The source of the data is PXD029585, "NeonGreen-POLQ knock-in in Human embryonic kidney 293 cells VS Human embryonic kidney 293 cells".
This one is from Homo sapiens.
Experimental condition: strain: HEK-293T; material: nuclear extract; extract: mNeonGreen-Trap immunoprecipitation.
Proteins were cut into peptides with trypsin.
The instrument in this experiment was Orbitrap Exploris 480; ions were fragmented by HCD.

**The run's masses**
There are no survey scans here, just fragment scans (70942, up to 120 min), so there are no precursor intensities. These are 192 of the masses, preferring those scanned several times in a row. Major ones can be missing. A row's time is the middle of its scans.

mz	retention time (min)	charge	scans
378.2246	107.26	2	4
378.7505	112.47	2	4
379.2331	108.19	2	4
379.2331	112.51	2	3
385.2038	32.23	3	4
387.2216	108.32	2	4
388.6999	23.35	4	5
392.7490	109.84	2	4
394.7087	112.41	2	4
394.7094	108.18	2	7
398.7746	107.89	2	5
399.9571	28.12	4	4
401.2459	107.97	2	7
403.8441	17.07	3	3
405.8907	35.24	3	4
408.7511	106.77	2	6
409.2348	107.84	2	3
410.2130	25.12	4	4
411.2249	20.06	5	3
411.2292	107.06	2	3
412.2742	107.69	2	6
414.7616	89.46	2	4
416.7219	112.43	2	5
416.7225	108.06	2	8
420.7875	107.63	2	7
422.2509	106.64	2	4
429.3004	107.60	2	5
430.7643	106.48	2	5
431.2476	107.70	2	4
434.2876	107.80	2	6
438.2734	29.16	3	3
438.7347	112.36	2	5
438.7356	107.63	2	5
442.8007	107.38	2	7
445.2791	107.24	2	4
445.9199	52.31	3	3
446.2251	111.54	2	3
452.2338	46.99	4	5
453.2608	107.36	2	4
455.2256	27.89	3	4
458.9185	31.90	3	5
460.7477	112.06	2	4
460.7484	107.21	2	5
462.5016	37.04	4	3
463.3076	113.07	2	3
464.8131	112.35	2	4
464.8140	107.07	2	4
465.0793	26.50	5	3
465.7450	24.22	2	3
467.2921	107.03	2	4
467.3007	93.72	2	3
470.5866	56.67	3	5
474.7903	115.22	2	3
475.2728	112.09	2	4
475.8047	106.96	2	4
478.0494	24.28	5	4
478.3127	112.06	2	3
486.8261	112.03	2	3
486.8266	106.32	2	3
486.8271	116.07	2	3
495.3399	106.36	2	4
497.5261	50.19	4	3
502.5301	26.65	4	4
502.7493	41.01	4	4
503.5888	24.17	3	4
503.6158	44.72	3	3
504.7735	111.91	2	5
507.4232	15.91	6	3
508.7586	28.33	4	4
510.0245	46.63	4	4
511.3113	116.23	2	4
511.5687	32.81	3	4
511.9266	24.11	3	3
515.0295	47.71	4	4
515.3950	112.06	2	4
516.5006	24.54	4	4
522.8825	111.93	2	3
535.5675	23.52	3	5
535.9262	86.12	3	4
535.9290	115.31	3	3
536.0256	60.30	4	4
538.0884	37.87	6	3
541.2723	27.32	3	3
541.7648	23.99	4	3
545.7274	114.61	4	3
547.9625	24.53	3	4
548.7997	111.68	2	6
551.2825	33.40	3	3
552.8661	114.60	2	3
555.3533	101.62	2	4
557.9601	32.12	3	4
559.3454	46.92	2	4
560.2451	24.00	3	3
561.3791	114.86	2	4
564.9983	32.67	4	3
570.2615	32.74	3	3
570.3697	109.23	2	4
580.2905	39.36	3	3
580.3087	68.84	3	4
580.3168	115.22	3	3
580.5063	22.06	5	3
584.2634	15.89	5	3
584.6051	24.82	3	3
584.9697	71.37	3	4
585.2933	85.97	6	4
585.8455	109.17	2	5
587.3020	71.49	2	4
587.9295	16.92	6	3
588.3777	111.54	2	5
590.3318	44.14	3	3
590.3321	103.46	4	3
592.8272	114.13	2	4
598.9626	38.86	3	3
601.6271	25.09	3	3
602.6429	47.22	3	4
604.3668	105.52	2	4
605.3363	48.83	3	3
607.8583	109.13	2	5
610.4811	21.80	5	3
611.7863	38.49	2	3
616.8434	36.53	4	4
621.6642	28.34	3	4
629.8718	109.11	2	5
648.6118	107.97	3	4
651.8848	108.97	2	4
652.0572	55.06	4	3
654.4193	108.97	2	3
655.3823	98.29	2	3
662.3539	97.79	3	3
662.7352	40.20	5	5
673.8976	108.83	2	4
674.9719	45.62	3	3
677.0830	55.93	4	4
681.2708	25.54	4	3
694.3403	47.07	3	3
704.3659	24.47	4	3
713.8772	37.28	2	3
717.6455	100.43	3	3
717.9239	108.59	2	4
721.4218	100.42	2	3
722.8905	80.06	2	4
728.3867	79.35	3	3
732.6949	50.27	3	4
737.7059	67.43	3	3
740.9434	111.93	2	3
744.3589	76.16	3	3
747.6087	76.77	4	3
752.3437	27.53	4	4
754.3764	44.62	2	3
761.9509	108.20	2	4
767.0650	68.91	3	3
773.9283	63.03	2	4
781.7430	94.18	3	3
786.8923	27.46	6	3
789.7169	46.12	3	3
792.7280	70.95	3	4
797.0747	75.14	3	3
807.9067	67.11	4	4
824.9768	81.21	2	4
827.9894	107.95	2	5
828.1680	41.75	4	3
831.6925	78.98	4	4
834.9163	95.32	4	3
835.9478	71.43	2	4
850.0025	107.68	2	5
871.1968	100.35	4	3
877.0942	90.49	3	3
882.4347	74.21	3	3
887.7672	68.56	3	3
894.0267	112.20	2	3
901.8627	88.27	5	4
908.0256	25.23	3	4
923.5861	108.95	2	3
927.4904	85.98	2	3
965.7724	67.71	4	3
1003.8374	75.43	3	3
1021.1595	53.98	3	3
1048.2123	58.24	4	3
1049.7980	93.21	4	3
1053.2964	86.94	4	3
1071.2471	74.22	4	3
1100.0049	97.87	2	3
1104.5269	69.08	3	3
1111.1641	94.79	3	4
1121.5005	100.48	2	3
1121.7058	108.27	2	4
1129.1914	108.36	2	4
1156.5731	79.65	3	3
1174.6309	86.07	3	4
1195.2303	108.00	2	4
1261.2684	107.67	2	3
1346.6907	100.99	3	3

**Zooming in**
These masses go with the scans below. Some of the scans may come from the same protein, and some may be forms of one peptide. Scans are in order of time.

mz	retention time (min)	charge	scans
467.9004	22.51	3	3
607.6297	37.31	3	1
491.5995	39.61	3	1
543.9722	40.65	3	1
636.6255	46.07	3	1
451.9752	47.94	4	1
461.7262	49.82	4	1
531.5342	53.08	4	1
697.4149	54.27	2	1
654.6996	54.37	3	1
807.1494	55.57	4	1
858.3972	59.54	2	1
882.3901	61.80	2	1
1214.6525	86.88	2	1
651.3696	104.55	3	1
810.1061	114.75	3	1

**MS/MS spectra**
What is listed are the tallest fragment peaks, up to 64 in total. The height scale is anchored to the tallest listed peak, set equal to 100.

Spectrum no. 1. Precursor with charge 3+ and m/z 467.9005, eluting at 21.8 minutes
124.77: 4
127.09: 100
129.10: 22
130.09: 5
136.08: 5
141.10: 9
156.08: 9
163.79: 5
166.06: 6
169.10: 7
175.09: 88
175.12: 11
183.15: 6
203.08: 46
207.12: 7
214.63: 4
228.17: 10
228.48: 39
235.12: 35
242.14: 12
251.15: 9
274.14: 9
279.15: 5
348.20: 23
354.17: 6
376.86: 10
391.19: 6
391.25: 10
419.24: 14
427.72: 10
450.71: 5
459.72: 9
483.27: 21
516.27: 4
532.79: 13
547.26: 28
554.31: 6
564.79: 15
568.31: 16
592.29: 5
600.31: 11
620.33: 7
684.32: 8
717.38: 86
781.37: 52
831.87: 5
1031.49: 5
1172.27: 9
Call: AMAPLHPHPAGM[+15.9949]R (prob. 0.99)
Protein: Polymerase delta-interacting protein 3 (POLDIP3, Q9BY77)
Explained peaks: 175.09 is a2, 175.12 is y1, 203.08 is b2, 274.14 is y5^2, 348.20 is internal PLH, 376.86 is y10^3, 391.19 is y7^2, 419.24 is internal APLH, 427.72 is y8-64^2, 459.72 is y8^2, 483.27 is y5-64, 516.27 is y9^2, 532.79 is y10-64^2, 547.26 is y5, 564.79 is y10^2, 568.31 is y11-64^2, 600.31 is y11^2, 620.33 is y6-64, 684.32 is y6, 717.38 is y7-64, 781.37 is y7

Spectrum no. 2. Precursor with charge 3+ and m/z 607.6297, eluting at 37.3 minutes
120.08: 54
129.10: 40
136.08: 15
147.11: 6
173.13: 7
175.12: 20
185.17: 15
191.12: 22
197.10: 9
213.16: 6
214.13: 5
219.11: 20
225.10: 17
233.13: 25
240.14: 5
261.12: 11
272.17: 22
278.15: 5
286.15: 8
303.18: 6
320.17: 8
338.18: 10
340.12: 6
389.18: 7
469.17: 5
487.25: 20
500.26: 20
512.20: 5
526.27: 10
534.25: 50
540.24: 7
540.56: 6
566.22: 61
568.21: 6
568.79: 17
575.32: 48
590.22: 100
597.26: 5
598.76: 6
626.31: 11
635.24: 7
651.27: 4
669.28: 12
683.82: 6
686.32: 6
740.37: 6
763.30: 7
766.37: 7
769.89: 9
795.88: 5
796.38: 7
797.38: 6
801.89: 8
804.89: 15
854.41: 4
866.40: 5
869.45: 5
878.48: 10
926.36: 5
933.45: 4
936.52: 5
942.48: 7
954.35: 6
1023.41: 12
Call: FAASGGFLHHM[+15.9949]AGLSSSK (prob. 0.90)
Protein: Polymerase delta-interacting protein 3 (POLDIP3, Q9BY77)
Explained peaks: 120.08 is F immonium, 129.10 is y1-18, 147.11 is y1, 191.12 is a2, 219.11 is b2, 766.37 is y15^2, 769.89 is y16-64^2, 796.38 is y8, 801.89 is y16^2, 869.45 is y9-64, 933.45 is y9

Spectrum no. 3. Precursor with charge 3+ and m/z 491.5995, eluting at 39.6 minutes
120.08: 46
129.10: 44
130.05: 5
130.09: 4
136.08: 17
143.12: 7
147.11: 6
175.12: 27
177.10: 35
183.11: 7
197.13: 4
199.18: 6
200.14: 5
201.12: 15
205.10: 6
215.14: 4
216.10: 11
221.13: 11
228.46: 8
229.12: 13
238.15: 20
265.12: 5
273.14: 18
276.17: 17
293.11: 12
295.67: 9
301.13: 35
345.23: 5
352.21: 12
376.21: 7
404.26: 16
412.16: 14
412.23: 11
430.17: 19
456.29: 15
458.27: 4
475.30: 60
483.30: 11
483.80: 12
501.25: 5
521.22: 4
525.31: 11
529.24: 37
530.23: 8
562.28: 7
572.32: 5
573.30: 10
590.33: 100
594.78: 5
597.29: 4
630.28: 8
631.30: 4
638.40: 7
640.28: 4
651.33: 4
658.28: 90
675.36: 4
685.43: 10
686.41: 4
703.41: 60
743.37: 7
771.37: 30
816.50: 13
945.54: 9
Call: GFSQNSTLIIHQK (prob. 0.90)
Protein: Zinc finger protein 175 (ZNF175, Q9Y473)
Explained peaks: 120.08 is F immonium, 129.10 is y1-18, 130.09 is y1-17, 147.11 is y1, 177.10 is a2, 205.10 is b2, 412.23 is y3, 525.31 is y4, 638.40 is y5

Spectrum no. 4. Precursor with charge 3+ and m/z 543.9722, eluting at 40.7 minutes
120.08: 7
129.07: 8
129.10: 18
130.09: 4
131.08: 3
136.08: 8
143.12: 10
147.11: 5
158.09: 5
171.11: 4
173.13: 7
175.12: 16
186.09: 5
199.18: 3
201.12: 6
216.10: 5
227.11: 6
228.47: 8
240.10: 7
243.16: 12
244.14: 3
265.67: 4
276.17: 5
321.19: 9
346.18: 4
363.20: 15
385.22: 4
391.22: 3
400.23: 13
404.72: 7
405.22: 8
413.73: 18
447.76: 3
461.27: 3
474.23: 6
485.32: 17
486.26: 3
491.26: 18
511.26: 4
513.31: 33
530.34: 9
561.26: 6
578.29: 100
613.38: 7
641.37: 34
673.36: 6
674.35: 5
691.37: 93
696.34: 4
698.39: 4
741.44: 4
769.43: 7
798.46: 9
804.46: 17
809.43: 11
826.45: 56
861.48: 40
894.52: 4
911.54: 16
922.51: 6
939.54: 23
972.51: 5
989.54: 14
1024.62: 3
Call: SRVGIQQGLLSQSTR (prob. 0.99)
Protein: Polymerase delta-interacting protein 3 (POLDIP3, Q9BY77)
Explained peaks: 143.12 is internal GI-28, 158.09 is y1-17, 171.11 is internal GI, 173.13 is internal LS-28, 175.12 is y1, 186.09 is internal QG, 201.12 is internal LS, 216.10 is internal SQ, 227.11 is b2-17, 244.14 is b2, 276.17 is y2, 321.19 is b6^2, 363.20 is y3, 385.22 is b7^2, 400.23 is b4, 404.72 is b8-18^2, 405.22 is b8-17^2, 413.73 is b8^2, 461.27 is b9-18^2, 474.23 is y4-17, 485.32 is a5, 486.26 is y9-18^2, 491.26 is y4, 513.31 is b5, 561.26 is y5-17, 578.29 is y5, 613.38 is a6, 641.37 is b6, 673.36 is y6-18, 674.35 is y6-17, 691.37 is y6, 741.44 is a7, 769.43 is b7, 798.46 is a8, 804.46 is y7, 809.43 is b8-17, 826.45 is b8, 861.48 is y8, 911.54 is a9, 922.51 is b9-17, 939.54 is b9, 972.51 is y9-17, 989.54 is y9

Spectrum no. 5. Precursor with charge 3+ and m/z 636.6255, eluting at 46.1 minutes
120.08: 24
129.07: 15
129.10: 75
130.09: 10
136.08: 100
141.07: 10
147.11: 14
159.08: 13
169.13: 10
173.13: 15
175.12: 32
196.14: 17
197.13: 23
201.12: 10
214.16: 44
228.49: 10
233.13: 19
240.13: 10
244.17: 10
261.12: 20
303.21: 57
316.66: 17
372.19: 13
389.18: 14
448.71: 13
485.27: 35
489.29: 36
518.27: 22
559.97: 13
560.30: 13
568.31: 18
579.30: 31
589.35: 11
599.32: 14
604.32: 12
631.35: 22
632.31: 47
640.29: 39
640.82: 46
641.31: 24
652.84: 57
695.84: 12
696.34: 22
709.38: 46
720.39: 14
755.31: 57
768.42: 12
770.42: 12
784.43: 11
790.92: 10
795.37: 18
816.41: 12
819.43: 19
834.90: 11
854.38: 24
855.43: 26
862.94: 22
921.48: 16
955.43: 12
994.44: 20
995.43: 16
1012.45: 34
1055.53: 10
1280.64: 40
Call: KGADIM[+15.9949]YTGTVDC[+47.9847]WRK (prob. 0.90)
Protein: ADP/ATP translocase 3 (SLC25A6, P12236) (or a close relative)
Explained peaks: 120.08 is b3-18^2, 129.07 is internal GA, 129.10 is y1-18, 130.09 is y1-17, 136.08 is Y immonium, 141.07 is internal TG-18, 147.11 is y1, 159.08 is internal TG, 173.13 is internal TV-28, 201.12 is internal TV, 240.13 is b3-17, 261.12 is internal IM[+15.9949], 303.21 is y2, 316.66 is b6^2, 372.19 is b4, 389.18 is b7-18^2, 448.71 is b8^2, 485.27 is b5, 489.29 is y3, 568.31 is b6-64, 632.31 is b6, 640.29 is y4, 755.31 is y5, 795.37 is b7, 854.38 is y6, 955.43 is y7, 994.44 is y8-18, 995.43 is y8-17, 1012.45 is y8

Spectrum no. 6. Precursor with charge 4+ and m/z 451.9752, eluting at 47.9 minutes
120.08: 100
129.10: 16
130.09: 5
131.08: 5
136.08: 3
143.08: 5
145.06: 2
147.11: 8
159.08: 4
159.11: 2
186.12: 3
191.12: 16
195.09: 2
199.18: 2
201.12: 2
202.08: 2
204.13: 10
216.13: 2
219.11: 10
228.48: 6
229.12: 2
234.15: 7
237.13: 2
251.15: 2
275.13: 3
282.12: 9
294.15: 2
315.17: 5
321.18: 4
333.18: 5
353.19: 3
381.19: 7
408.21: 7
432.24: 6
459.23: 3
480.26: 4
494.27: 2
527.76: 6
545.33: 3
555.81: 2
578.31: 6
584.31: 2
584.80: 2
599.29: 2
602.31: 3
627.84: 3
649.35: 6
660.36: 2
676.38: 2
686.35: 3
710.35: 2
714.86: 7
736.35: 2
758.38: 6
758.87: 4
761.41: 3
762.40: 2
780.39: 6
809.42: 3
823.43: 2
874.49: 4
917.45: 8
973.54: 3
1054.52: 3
Compared with scan 2, the neutral mass is about 16.00 Da lighter. Shared peaks include that scan's b2 and y1. Shifted by that mass, divided by the ion's charge: that scan's y8 to 780.39, y9 to 917.45, y15^2 to 758.38.
Call: FAASGGFLHHMAGLSSSK (prob. 0.99)
Protein: Polymerase delta-interacting protein 3 (POLDIP3, Q9BY77)
Explained peaks: 120.08 is F immonium, 129.10 is y1-18, 130.09 is y1-17, 131.08 is internal AS-28, 143.08 is internal AA, 145.06 is internal SG, 147.11 is y1, 159.08 is internal AS, 191.12 is a2, 201.12 is internal LS, 202.08 is internal SGG, 216.13 is y2-18, 219.11 is b2, 234.15 is y2, 251.15 is internal LH, 275.13 is internal HH, 321.18 is y3, 408.21 is y4, 459.23 is y9^2, 527.76 is y10^2, 578.31 is y6, 584.31 is y11^2, 584.80 is y11^2 isotope, 649.35 is y7, 686.35 is y13^2, 714.86 is y14^2, 758.38 is y15^2, 780.39 is y8, 917.45 is y9, 1054.52 is y10

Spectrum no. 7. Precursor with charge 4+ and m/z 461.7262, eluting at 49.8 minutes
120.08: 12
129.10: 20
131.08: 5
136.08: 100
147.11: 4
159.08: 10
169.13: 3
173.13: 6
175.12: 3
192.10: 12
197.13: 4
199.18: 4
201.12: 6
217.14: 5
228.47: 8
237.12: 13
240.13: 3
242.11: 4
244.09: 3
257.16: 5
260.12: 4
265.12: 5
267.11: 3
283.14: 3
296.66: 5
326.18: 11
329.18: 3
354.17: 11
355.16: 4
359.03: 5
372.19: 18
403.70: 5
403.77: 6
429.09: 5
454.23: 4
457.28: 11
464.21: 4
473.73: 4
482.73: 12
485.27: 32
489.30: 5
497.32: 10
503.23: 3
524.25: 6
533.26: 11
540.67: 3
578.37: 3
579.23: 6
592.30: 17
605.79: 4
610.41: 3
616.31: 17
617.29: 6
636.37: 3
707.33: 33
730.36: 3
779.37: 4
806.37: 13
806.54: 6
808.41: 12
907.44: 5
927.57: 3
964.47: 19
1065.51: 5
Compared with scan 5, this peptide measures about 63.98 Da lighter. Shared peaks include scan 5's b4, b5, y1 and y3.
Call: KGADIMYTGTVDCWRK (prob. 0.99)
Protein: ADP/ATP translocase 3 (SLC25A6, P12236) (or a close relative)
Explained peaks: 120.08 is b3-18^2, 129.10 is y1-18, 131.08 is internal TG-28, 136.08 is Y immonium, 147.11 is y1, 159.08 is internal TG, 173.13 is internal TV-28, 201.12 is internal TV, 237.12 is internal YT-28, 240.13 is b3-17, 242.11 is internal TGT-18, 244.09 is internal GAD, 257.16 is b3, 260.12 is internal TGT, 265.12 is internal YT, 296.66 is y4^2, 355.16 is b4-17, 372.19 is b4, 403.70 is y6^2, 454.23 is y7^2, 457.28 is a5, 473.73 is y8-18^2, 482.73 is y8^2, 485.27 is b5, 489.30 is y3, 524.25 is y9-18^2, 533.26 is y9^2, 592.30 is y4, 605.79 is y10-18^2, 616.31 is b6, 707.33 is y5, 779.37 is b7, 907.44 is y7, 964.47 is y8, 1065.51 is y9

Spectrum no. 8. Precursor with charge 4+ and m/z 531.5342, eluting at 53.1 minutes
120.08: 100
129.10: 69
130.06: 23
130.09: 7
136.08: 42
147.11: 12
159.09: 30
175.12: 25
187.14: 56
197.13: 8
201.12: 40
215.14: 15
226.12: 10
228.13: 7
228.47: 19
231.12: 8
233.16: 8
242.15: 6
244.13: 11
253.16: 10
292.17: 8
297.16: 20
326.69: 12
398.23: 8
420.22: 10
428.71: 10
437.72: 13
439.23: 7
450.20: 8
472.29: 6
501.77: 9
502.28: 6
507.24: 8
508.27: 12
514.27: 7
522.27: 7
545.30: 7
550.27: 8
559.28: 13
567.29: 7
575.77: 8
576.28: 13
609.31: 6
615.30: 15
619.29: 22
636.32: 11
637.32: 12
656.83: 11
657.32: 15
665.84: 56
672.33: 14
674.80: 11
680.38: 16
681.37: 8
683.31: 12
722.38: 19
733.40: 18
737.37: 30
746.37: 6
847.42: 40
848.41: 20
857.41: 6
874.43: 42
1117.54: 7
Call: YKQIFLGGVDKHTQFWR (prob. 0.99)
Protein: ADP/ATP translocase 3 (SLC25A6, P12236)
Explained peaks: 120.08 is F immonium, 136.08 is Y immonium, 159.09 is W immonium, 175.12 is y1, 228.13 is internal LGG, 242.15 is internal QI, 244.13 is internal DK, 292.17 is b2, 420.22 is b3, 428.71 is y6-18^2, 437.72 is y6^2, 501.77 is y7^2, 508.27 is y3, 550.27 is y8-18^2, 559.28 is y8^2, 619.29 is y4-17, 636.32 is y4, 637.32 is y10^2, 656.83 is y11-18^2, 657.32 is y11-17^2, 665.84 is y11^2, 680.38 is b5, 722.38 is y12^2, 737.37 is y5, 857.41 is y6-17, 874.43 is y6, 1117.54 is y8

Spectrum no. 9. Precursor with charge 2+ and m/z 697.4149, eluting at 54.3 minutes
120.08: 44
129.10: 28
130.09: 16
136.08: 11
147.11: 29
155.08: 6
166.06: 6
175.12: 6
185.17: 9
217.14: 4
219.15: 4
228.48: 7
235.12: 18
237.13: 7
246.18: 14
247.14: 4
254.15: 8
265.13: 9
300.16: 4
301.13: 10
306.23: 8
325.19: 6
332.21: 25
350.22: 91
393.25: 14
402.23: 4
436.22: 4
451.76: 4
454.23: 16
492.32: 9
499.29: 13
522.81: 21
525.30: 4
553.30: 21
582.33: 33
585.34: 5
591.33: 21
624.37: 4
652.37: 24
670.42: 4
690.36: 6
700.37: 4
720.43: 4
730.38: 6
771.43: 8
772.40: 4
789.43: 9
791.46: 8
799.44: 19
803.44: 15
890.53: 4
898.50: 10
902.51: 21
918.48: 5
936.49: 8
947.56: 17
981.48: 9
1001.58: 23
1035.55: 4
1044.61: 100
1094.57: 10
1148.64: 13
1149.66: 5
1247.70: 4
Call: LVHPGVAEVVFVK (prob. 0.99)
Protein: Polymerase delta-interacting protein 3 (POLDIP3, Q9BY77)
Explained peaks: 120.08 is F immonium, 129.10 is y1-18, 130.09 is y1-17, 147.11 is y1, 155.08 is internal PG, 185.17 is a2, 219.15 is internal VF-28, 235.12 is internal HP, 237.13 is internal VH, 246.18 is y2, 247.14 is internal VF, 254.15 is internal PGV, 300.16 is internal VAE, 325.19 is internal PGVA, 332.21 is b3-18, 350.22 is b3, 393.25 is y3, 451.76 is b9^2, 454.23 is internal PGVAE, 492.32 is y4, 522.81 is y10^2, 553.30 is internal PGVAEV, 582.33 is y11-18^2, 591.33 is y11^2, 624.37 is b12^2, 720.43 is y6, 791.46 is y7, 803.44 is b8, 890.53 is y8, 902.51 is b9, 947.56 is y9, 1001.58 is b10, 1044.61 is y10, 1148.64 is b11, 1247.70 is b12

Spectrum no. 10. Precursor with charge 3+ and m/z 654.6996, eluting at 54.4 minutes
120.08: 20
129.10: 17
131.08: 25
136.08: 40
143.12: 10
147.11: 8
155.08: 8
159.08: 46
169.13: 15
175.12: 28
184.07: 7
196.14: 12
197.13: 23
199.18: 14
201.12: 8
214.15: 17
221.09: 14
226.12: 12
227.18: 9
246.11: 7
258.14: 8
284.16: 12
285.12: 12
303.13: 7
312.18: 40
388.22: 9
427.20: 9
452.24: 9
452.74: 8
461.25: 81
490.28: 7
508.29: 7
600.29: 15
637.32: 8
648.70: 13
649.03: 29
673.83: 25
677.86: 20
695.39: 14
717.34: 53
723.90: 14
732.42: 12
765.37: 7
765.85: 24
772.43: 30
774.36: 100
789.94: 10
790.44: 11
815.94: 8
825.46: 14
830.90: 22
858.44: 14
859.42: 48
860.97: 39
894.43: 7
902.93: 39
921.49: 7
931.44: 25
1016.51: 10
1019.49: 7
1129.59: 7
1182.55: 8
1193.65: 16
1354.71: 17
Call: QIAADKQYK[+42.0470]GIVDCIVR (prob. 0.20) / QIAADK[+42.0470]QYKGIVDCIVR (prob. 0.20)
Localization is not certain.
Protein: ADP/ATP translocase 3 (SLC25A6, P12236), if the peptide is right
Explained peaks for the leading candidate: 136.08 is Y immonium, 175.12 is y1, 214.15 is a2, 490.28 is y4, 648.70 is parent-18^3, 649.03 is parent-17^3, 732.42 is y12^2, 789.94 is y13^2, 790.44 is y13^2 isotope, 825.46 is y14^2, 860.97 is y15^2

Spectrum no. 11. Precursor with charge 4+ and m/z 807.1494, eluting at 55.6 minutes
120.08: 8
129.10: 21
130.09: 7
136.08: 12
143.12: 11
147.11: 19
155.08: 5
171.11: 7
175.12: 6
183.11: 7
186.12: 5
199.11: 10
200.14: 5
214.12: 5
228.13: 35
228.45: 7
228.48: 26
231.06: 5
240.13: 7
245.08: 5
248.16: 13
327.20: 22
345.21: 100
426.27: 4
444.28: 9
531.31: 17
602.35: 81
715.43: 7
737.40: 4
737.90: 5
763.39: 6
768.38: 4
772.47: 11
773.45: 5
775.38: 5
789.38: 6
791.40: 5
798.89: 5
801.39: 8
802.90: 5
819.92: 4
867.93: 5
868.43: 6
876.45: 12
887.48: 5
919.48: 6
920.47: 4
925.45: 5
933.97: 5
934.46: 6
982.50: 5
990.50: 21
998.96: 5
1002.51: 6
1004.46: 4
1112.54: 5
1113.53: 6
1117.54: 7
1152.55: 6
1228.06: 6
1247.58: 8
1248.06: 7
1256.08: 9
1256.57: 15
Call: INVVNNHQAKQNLYDLDEDDDGIASVPTK (prob. 0.99)
Protein: Polymerase delta-interacting protein 3 (POLDIP3, Q9BY77)
Explained peaks: 129.10 is y1-18, 130.09 is y1-17, 136.08 is Y immonium, 143.12 is internal GI-28, 147.11 is y1, 171.11 is internal GI, 186.12 is internal NV-28, 199.11 is internal PT, 200.14 is a2, 214.12 is internal NV, 228.13 is b2, 231.06 is internal DD, 245.08 is internal DE, 248.16 is y2, 327.20 is b3, 345.21 is y3, 426.27 is b4, 444.28 is y4, 531.31 is y5, 602.35 is y6, 715.43 is y7, 737.40 is b13^2, 737.90 is b13^2 isotope, 772.47 is y8, 791.40 is b7, 802.90 is parent-17^4, 867.93 is b15-17^2, 868.43 is b15-17^2 isotope, 876.45 is b15^2, 887.48 is y9, 919.48 is b8, 990.50 is b9, 1002.51 is y10, 1112.54 is b19^2, 1117.54 is y11, 1256.08 is b22^2

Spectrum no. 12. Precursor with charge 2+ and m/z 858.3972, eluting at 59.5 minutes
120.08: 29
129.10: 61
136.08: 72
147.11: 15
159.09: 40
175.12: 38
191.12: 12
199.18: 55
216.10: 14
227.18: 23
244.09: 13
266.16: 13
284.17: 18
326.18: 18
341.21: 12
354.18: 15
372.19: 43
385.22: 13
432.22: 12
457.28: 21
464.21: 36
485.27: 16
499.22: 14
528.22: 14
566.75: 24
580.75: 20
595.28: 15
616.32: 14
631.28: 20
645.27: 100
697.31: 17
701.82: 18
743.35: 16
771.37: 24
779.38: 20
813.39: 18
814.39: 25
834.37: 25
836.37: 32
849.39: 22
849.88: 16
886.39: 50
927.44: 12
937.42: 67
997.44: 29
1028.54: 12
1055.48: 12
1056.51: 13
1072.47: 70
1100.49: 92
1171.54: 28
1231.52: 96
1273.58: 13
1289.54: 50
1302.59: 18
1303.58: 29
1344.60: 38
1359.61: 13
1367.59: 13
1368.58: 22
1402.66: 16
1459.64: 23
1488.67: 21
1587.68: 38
Relative to scan 7, the neutral mass is about 128.10 Da lighter. Recurring here: scan 7's b4, b5, b6 and b7. Shifted by that mass: that scan's y4 to 464.21 (y3 here), y8 to 836.37 (y7 here), y9 to 937.42 (y8 here).
Call: KGADIMYTGTVDCWR (prob. 0.99)
Protein: ADP/ATP translocase 3 (SLC25A6, P12236) (or a close relative)
Explained peaks: 136.08 is Y immonium, 159.09 is W immonium, 175.12 is y1, 244.09 is internal GAD, 354.18 is b4-18, 372.19 is b4, 457.28 is a5, 464.21 is y3, 485.27 is b5, 616.32 is b6, 779.38 is b7, 836.37 is y7, 849.39 is parent-18^2, 849.88 is parent-17^2, 937.42 is y8, 1100.49 is y9, 1231.52 is y10, 1344.60 is y11, 1459.64 is y12, 1587.68 is y14

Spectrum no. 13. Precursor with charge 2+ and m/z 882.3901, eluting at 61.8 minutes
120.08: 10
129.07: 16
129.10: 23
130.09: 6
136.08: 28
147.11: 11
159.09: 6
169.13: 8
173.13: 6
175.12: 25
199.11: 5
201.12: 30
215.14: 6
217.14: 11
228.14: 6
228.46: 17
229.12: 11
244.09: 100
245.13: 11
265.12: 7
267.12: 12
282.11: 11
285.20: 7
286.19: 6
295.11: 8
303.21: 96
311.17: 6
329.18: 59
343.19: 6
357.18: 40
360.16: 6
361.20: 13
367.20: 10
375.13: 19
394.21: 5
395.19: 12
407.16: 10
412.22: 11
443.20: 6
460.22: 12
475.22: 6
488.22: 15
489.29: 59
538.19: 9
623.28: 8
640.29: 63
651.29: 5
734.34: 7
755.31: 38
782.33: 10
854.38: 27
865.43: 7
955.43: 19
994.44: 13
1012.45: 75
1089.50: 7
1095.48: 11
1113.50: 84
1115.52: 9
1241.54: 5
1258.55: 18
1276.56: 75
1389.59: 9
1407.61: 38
Compared with scan 5, the neutral mass is about 144.09 Da lighter. Shared peaks include that scan's y1, y2, y3, y4, y5, y6, y7 and y8. Moved by the same mass: scan 5's b6 to 488.22 (b5 here), b7 to 651.29 (b6 here).
Call: GADIMYTGTVDC[+47.9847]WRK (prob. 0.90)
Protein: ADP/ATP translocase 3 (SLC25A6, P12236) (or a close relative)
Explained peaks: 129.07 is b2, 129.10 is y1-18, 130.09 is y1-17, 136.08 is Y immonium, 147.11 is y1, 159.09 is W immonium, 173.13 is internal TV-28, 201.12 is internal TV, 217.14 is internal IM-28, 229.12 is internal DI, 244.09 is b3, 245.13 is internal IM, 265.12 is internal YT, 267.12 is internal MY-28, 285.20 is y2-18, 286.19 is y2-17, 295.11 is internal MY, 303.21 is y2, 329.18 is a4, 343.19 is internal WR, 357.18 is b4, 460.22 is a5, 488.22 is b5, 489.29 is y3, 640.29 is y4, 651.29 is b6, 755.31 is y5, 854.38 is y6, 955.43 is y7, 994.44 is y8-18, 1012.45 is y8, 1113.50 is y9, 1258.55 is y10-18, 1276.56 is y10, 1389.59 is y11-18, 1407.61 is y11

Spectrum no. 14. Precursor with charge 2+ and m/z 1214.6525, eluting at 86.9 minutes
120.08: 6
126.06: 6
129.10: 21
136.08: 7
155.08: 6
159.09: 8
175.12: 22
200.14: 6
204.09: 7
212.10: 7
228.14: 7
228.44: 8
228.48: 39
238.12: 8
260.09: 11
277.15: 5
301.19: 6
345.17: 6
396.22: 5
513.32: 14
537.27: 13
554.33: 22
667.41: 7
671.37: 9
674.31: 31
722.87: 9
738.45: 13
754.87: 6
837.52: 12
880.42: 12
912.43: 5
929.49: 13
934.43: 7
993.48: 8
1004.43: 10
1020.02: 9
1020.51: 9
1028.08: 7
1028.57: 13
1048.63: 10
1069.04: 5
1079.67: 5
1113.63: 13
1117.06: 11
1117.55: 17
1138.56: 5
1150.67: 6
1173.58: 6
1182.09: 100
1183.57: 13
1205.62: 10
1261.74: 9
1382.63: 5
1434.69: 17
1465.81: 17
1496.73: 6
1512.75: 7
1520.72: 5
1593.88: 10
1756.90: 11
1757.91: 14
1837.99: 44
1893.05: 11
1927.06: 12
Call: SDGIKGLYQGFNVSVQGIIIYR as its M+1 isotope (prob. 0.80) / SDGIRGLYQGFSVSVQGIIIYR (prob. 0.05)
Different peptides fit this precursor.
Protein: ADP/ATP translocase 2 (SLC25A5, P05141), if the peptide is right
Explained peaks for the leading candidate: 120.08 is F immonium, 136.08 is Y immonium, 175.12 is y1, 260.09 is b3, 671.37 is b7, 1028.08 is y18^2, 1048.63 is y9, 1205.62 is parent-17^2, 1261.74 is y11, 1465.81 is y13, 1593.88 is y14, 1927.06 is y17

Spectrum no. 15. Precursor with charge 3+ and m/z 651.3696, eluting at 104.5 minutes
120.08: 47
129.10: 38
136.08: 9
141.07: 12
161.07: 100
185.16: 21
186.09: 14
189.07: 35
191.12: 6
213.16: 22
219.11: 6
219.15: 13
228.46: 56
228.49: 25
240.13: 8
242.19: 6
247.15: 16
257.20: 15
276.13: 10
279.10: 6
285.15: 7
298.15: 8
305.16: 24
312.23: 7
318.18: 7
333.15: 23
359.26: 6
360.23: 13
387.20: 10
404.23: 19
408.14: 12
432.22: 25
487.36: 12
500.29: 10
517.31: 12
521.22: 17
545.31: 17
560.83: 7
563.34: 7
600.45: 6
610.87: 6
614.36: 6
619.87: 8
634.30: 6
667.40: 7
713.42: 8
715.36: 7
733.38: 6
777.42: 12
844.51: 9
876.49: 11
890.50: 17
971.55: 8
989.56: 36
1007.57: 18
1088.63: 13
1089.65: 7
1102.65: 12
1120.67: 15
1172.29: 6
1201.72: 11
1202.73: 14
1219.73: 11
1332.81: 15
Call: GMGGAFVLVLYDELKKVI (prob. 0.99)
Protein: ADP/ATP translocase 3 (SLC25A6, P12236)
Explained peaks: 120.08 is F immonium, 136.08 is Y immonium, 161.07 is a2, 186.09 is internal GGA, 189.07 is b2, 213.16 is y2-18, 276.13 is internal GAF, 312.23 is internal VLV, 318.18 is internal AFV, 333.15 is internal GGAF, 359.26 is y3, 360.23 is internal FVL, 408.14 is internal YDE, 487.36 is y4, 521.22 is b6, 560.83 is y9^2, 600.45 is y5, 715.36 is b8-18, 733.38 is b8, 844.51 is y7, 989.56 is y8-18, 1007.57 is y8, 1102.65 is y9-18, 1120.67 is y9, 1201.72 is y10-18, 1202.73 is y10-18 isotope, 1219.73 is y10, 1332.81 is y11

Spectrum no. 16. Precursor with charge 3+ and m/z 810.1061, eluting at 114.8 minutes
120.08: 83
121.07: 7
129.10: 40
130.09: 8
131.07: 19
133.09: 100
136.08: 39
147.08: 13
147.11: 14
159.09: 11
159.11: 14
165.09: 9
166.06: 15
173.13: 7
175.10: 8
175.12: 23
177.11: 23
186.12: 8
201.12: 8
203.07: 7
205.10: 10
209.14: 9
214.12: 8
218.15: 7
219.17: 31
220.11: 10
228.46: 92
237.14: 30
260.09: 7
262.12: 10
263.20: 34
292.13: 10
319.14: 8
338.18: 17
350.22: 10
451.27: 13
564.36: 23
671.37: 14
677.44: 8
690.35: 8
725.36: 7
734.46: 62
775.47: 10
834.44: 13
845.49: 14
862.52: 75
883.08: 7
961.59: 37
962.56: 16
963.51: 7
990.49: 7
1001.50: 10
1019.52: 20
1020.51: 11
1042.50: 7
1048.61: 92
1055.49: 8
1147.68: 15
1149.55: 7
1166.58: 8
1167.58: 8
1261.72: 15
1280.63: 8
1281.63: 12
Call: SDGIKGLYQGFNVSVQGIIIYR as its M+1 isotope (prob. 0.90)
Protein: ADP/ATP translocase 2 (SLC25A5, P05141)
Explained peaks: 120.08 is F immonium, 136.08 is Y immonium, 175.12 is y1, 186.12 is internal KG, 203.07 is b2, 205.10 is internal GF, 214.12 is internal NV, 260.09 is b3, 262.12 is internal FN, 292.13 is internal YQ, 338.18 is y2, 451.27 is y3, 564.36 is y4, 671.37 is b7, 677.44 is y5, 690.35 is b13^2, 725.36 is b14-17^2, 734.46 is y6, 834.44 is b8, 845.49 is y7-17, 862.52 is y7, 961.59 is y8, 1001.50 is b10-18, 1019.52 is b10, 1048.61 is y9, 1147.68 is y10, 1149.55 is b11-17, 1166.58 is b11, 1167.58 is b11 isotope, 1261.72 is y11, 1280.63 is b12, 1281.63 is b12 isotope

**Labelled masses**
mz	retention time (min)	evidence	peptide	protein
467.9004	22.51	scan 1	AMAPLHPHPAGM[+15.9949]R	POLDIP3
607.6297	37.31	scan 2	FAASGGFLHHM[+15.9949]AGLSSSK	POLDIP3
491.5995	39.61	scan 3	GFSQNSTLIIHQK	ZNF175
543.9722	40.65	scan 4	SRVGIQQGLLSQSTR	POLDIP3
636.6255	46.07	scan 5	KGADIM[+15.9949]YTGTVDC[+47.9847]WRK	SLC25A6 (or a close relative)
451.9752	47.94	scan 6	FAASGGFLHHMAGLSSSK	POLDIP3
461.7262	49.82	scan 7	KGADIMYTGTVDCWRK	SLC25A6 (or a close relative)
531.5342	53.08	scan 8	YKQIFLGGVDKHTQFWR	SLC25A6
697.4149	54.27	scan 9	LVHPGVAEVVFVK	POLDIP3
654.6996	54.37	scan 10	QIAADKQYK[+42.0470]GIVDCIVR (only a guess)	SLC25A6, if the peptide is right
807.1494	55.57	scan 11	INVVNNHQAKQNLYDLDEDDDGIASVPTK	POLDIP3
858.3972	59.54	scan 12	KGADIMYTGTVDCWR	SLC25A6 (or a close relative)
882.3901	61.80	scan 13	GADIMYTGTVDC[+47.9847]WRK	SLC25A6 (or a close relative)
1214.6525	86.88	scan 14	SDGIKGLYQGFNVSVQGIIIYR as its M+1 isotope (uncertain)	SLC25A5, if the peptide is right
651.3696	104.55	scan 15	GMGGAFVLVLYDELKKVI	SLC25A6
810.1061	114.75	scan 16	SDGIKGLYQGFNVSVQGIIIYR as its M+1 isotope	SLC25A5

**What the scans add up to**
- Scans 1, 2, 4, 6, 9 and 11: 5 peptides of Polymerase delta-interacting protein 3 (POLDIP3, Q9BY77). These scans cover residues 32-46, 156-197, 201-218 and 311-323 of its 421 residues.
- Scans 5, 7, 8, 12, 13 and 15: 5 peptides of ADP/ATP translocase 3 (SLC25A6, P12236). These scans cover residues 95-111, 245-260 and 281-298 of its 298 residues. 3 of the peptides could also come from a close relative. Scan 10 may belong here too.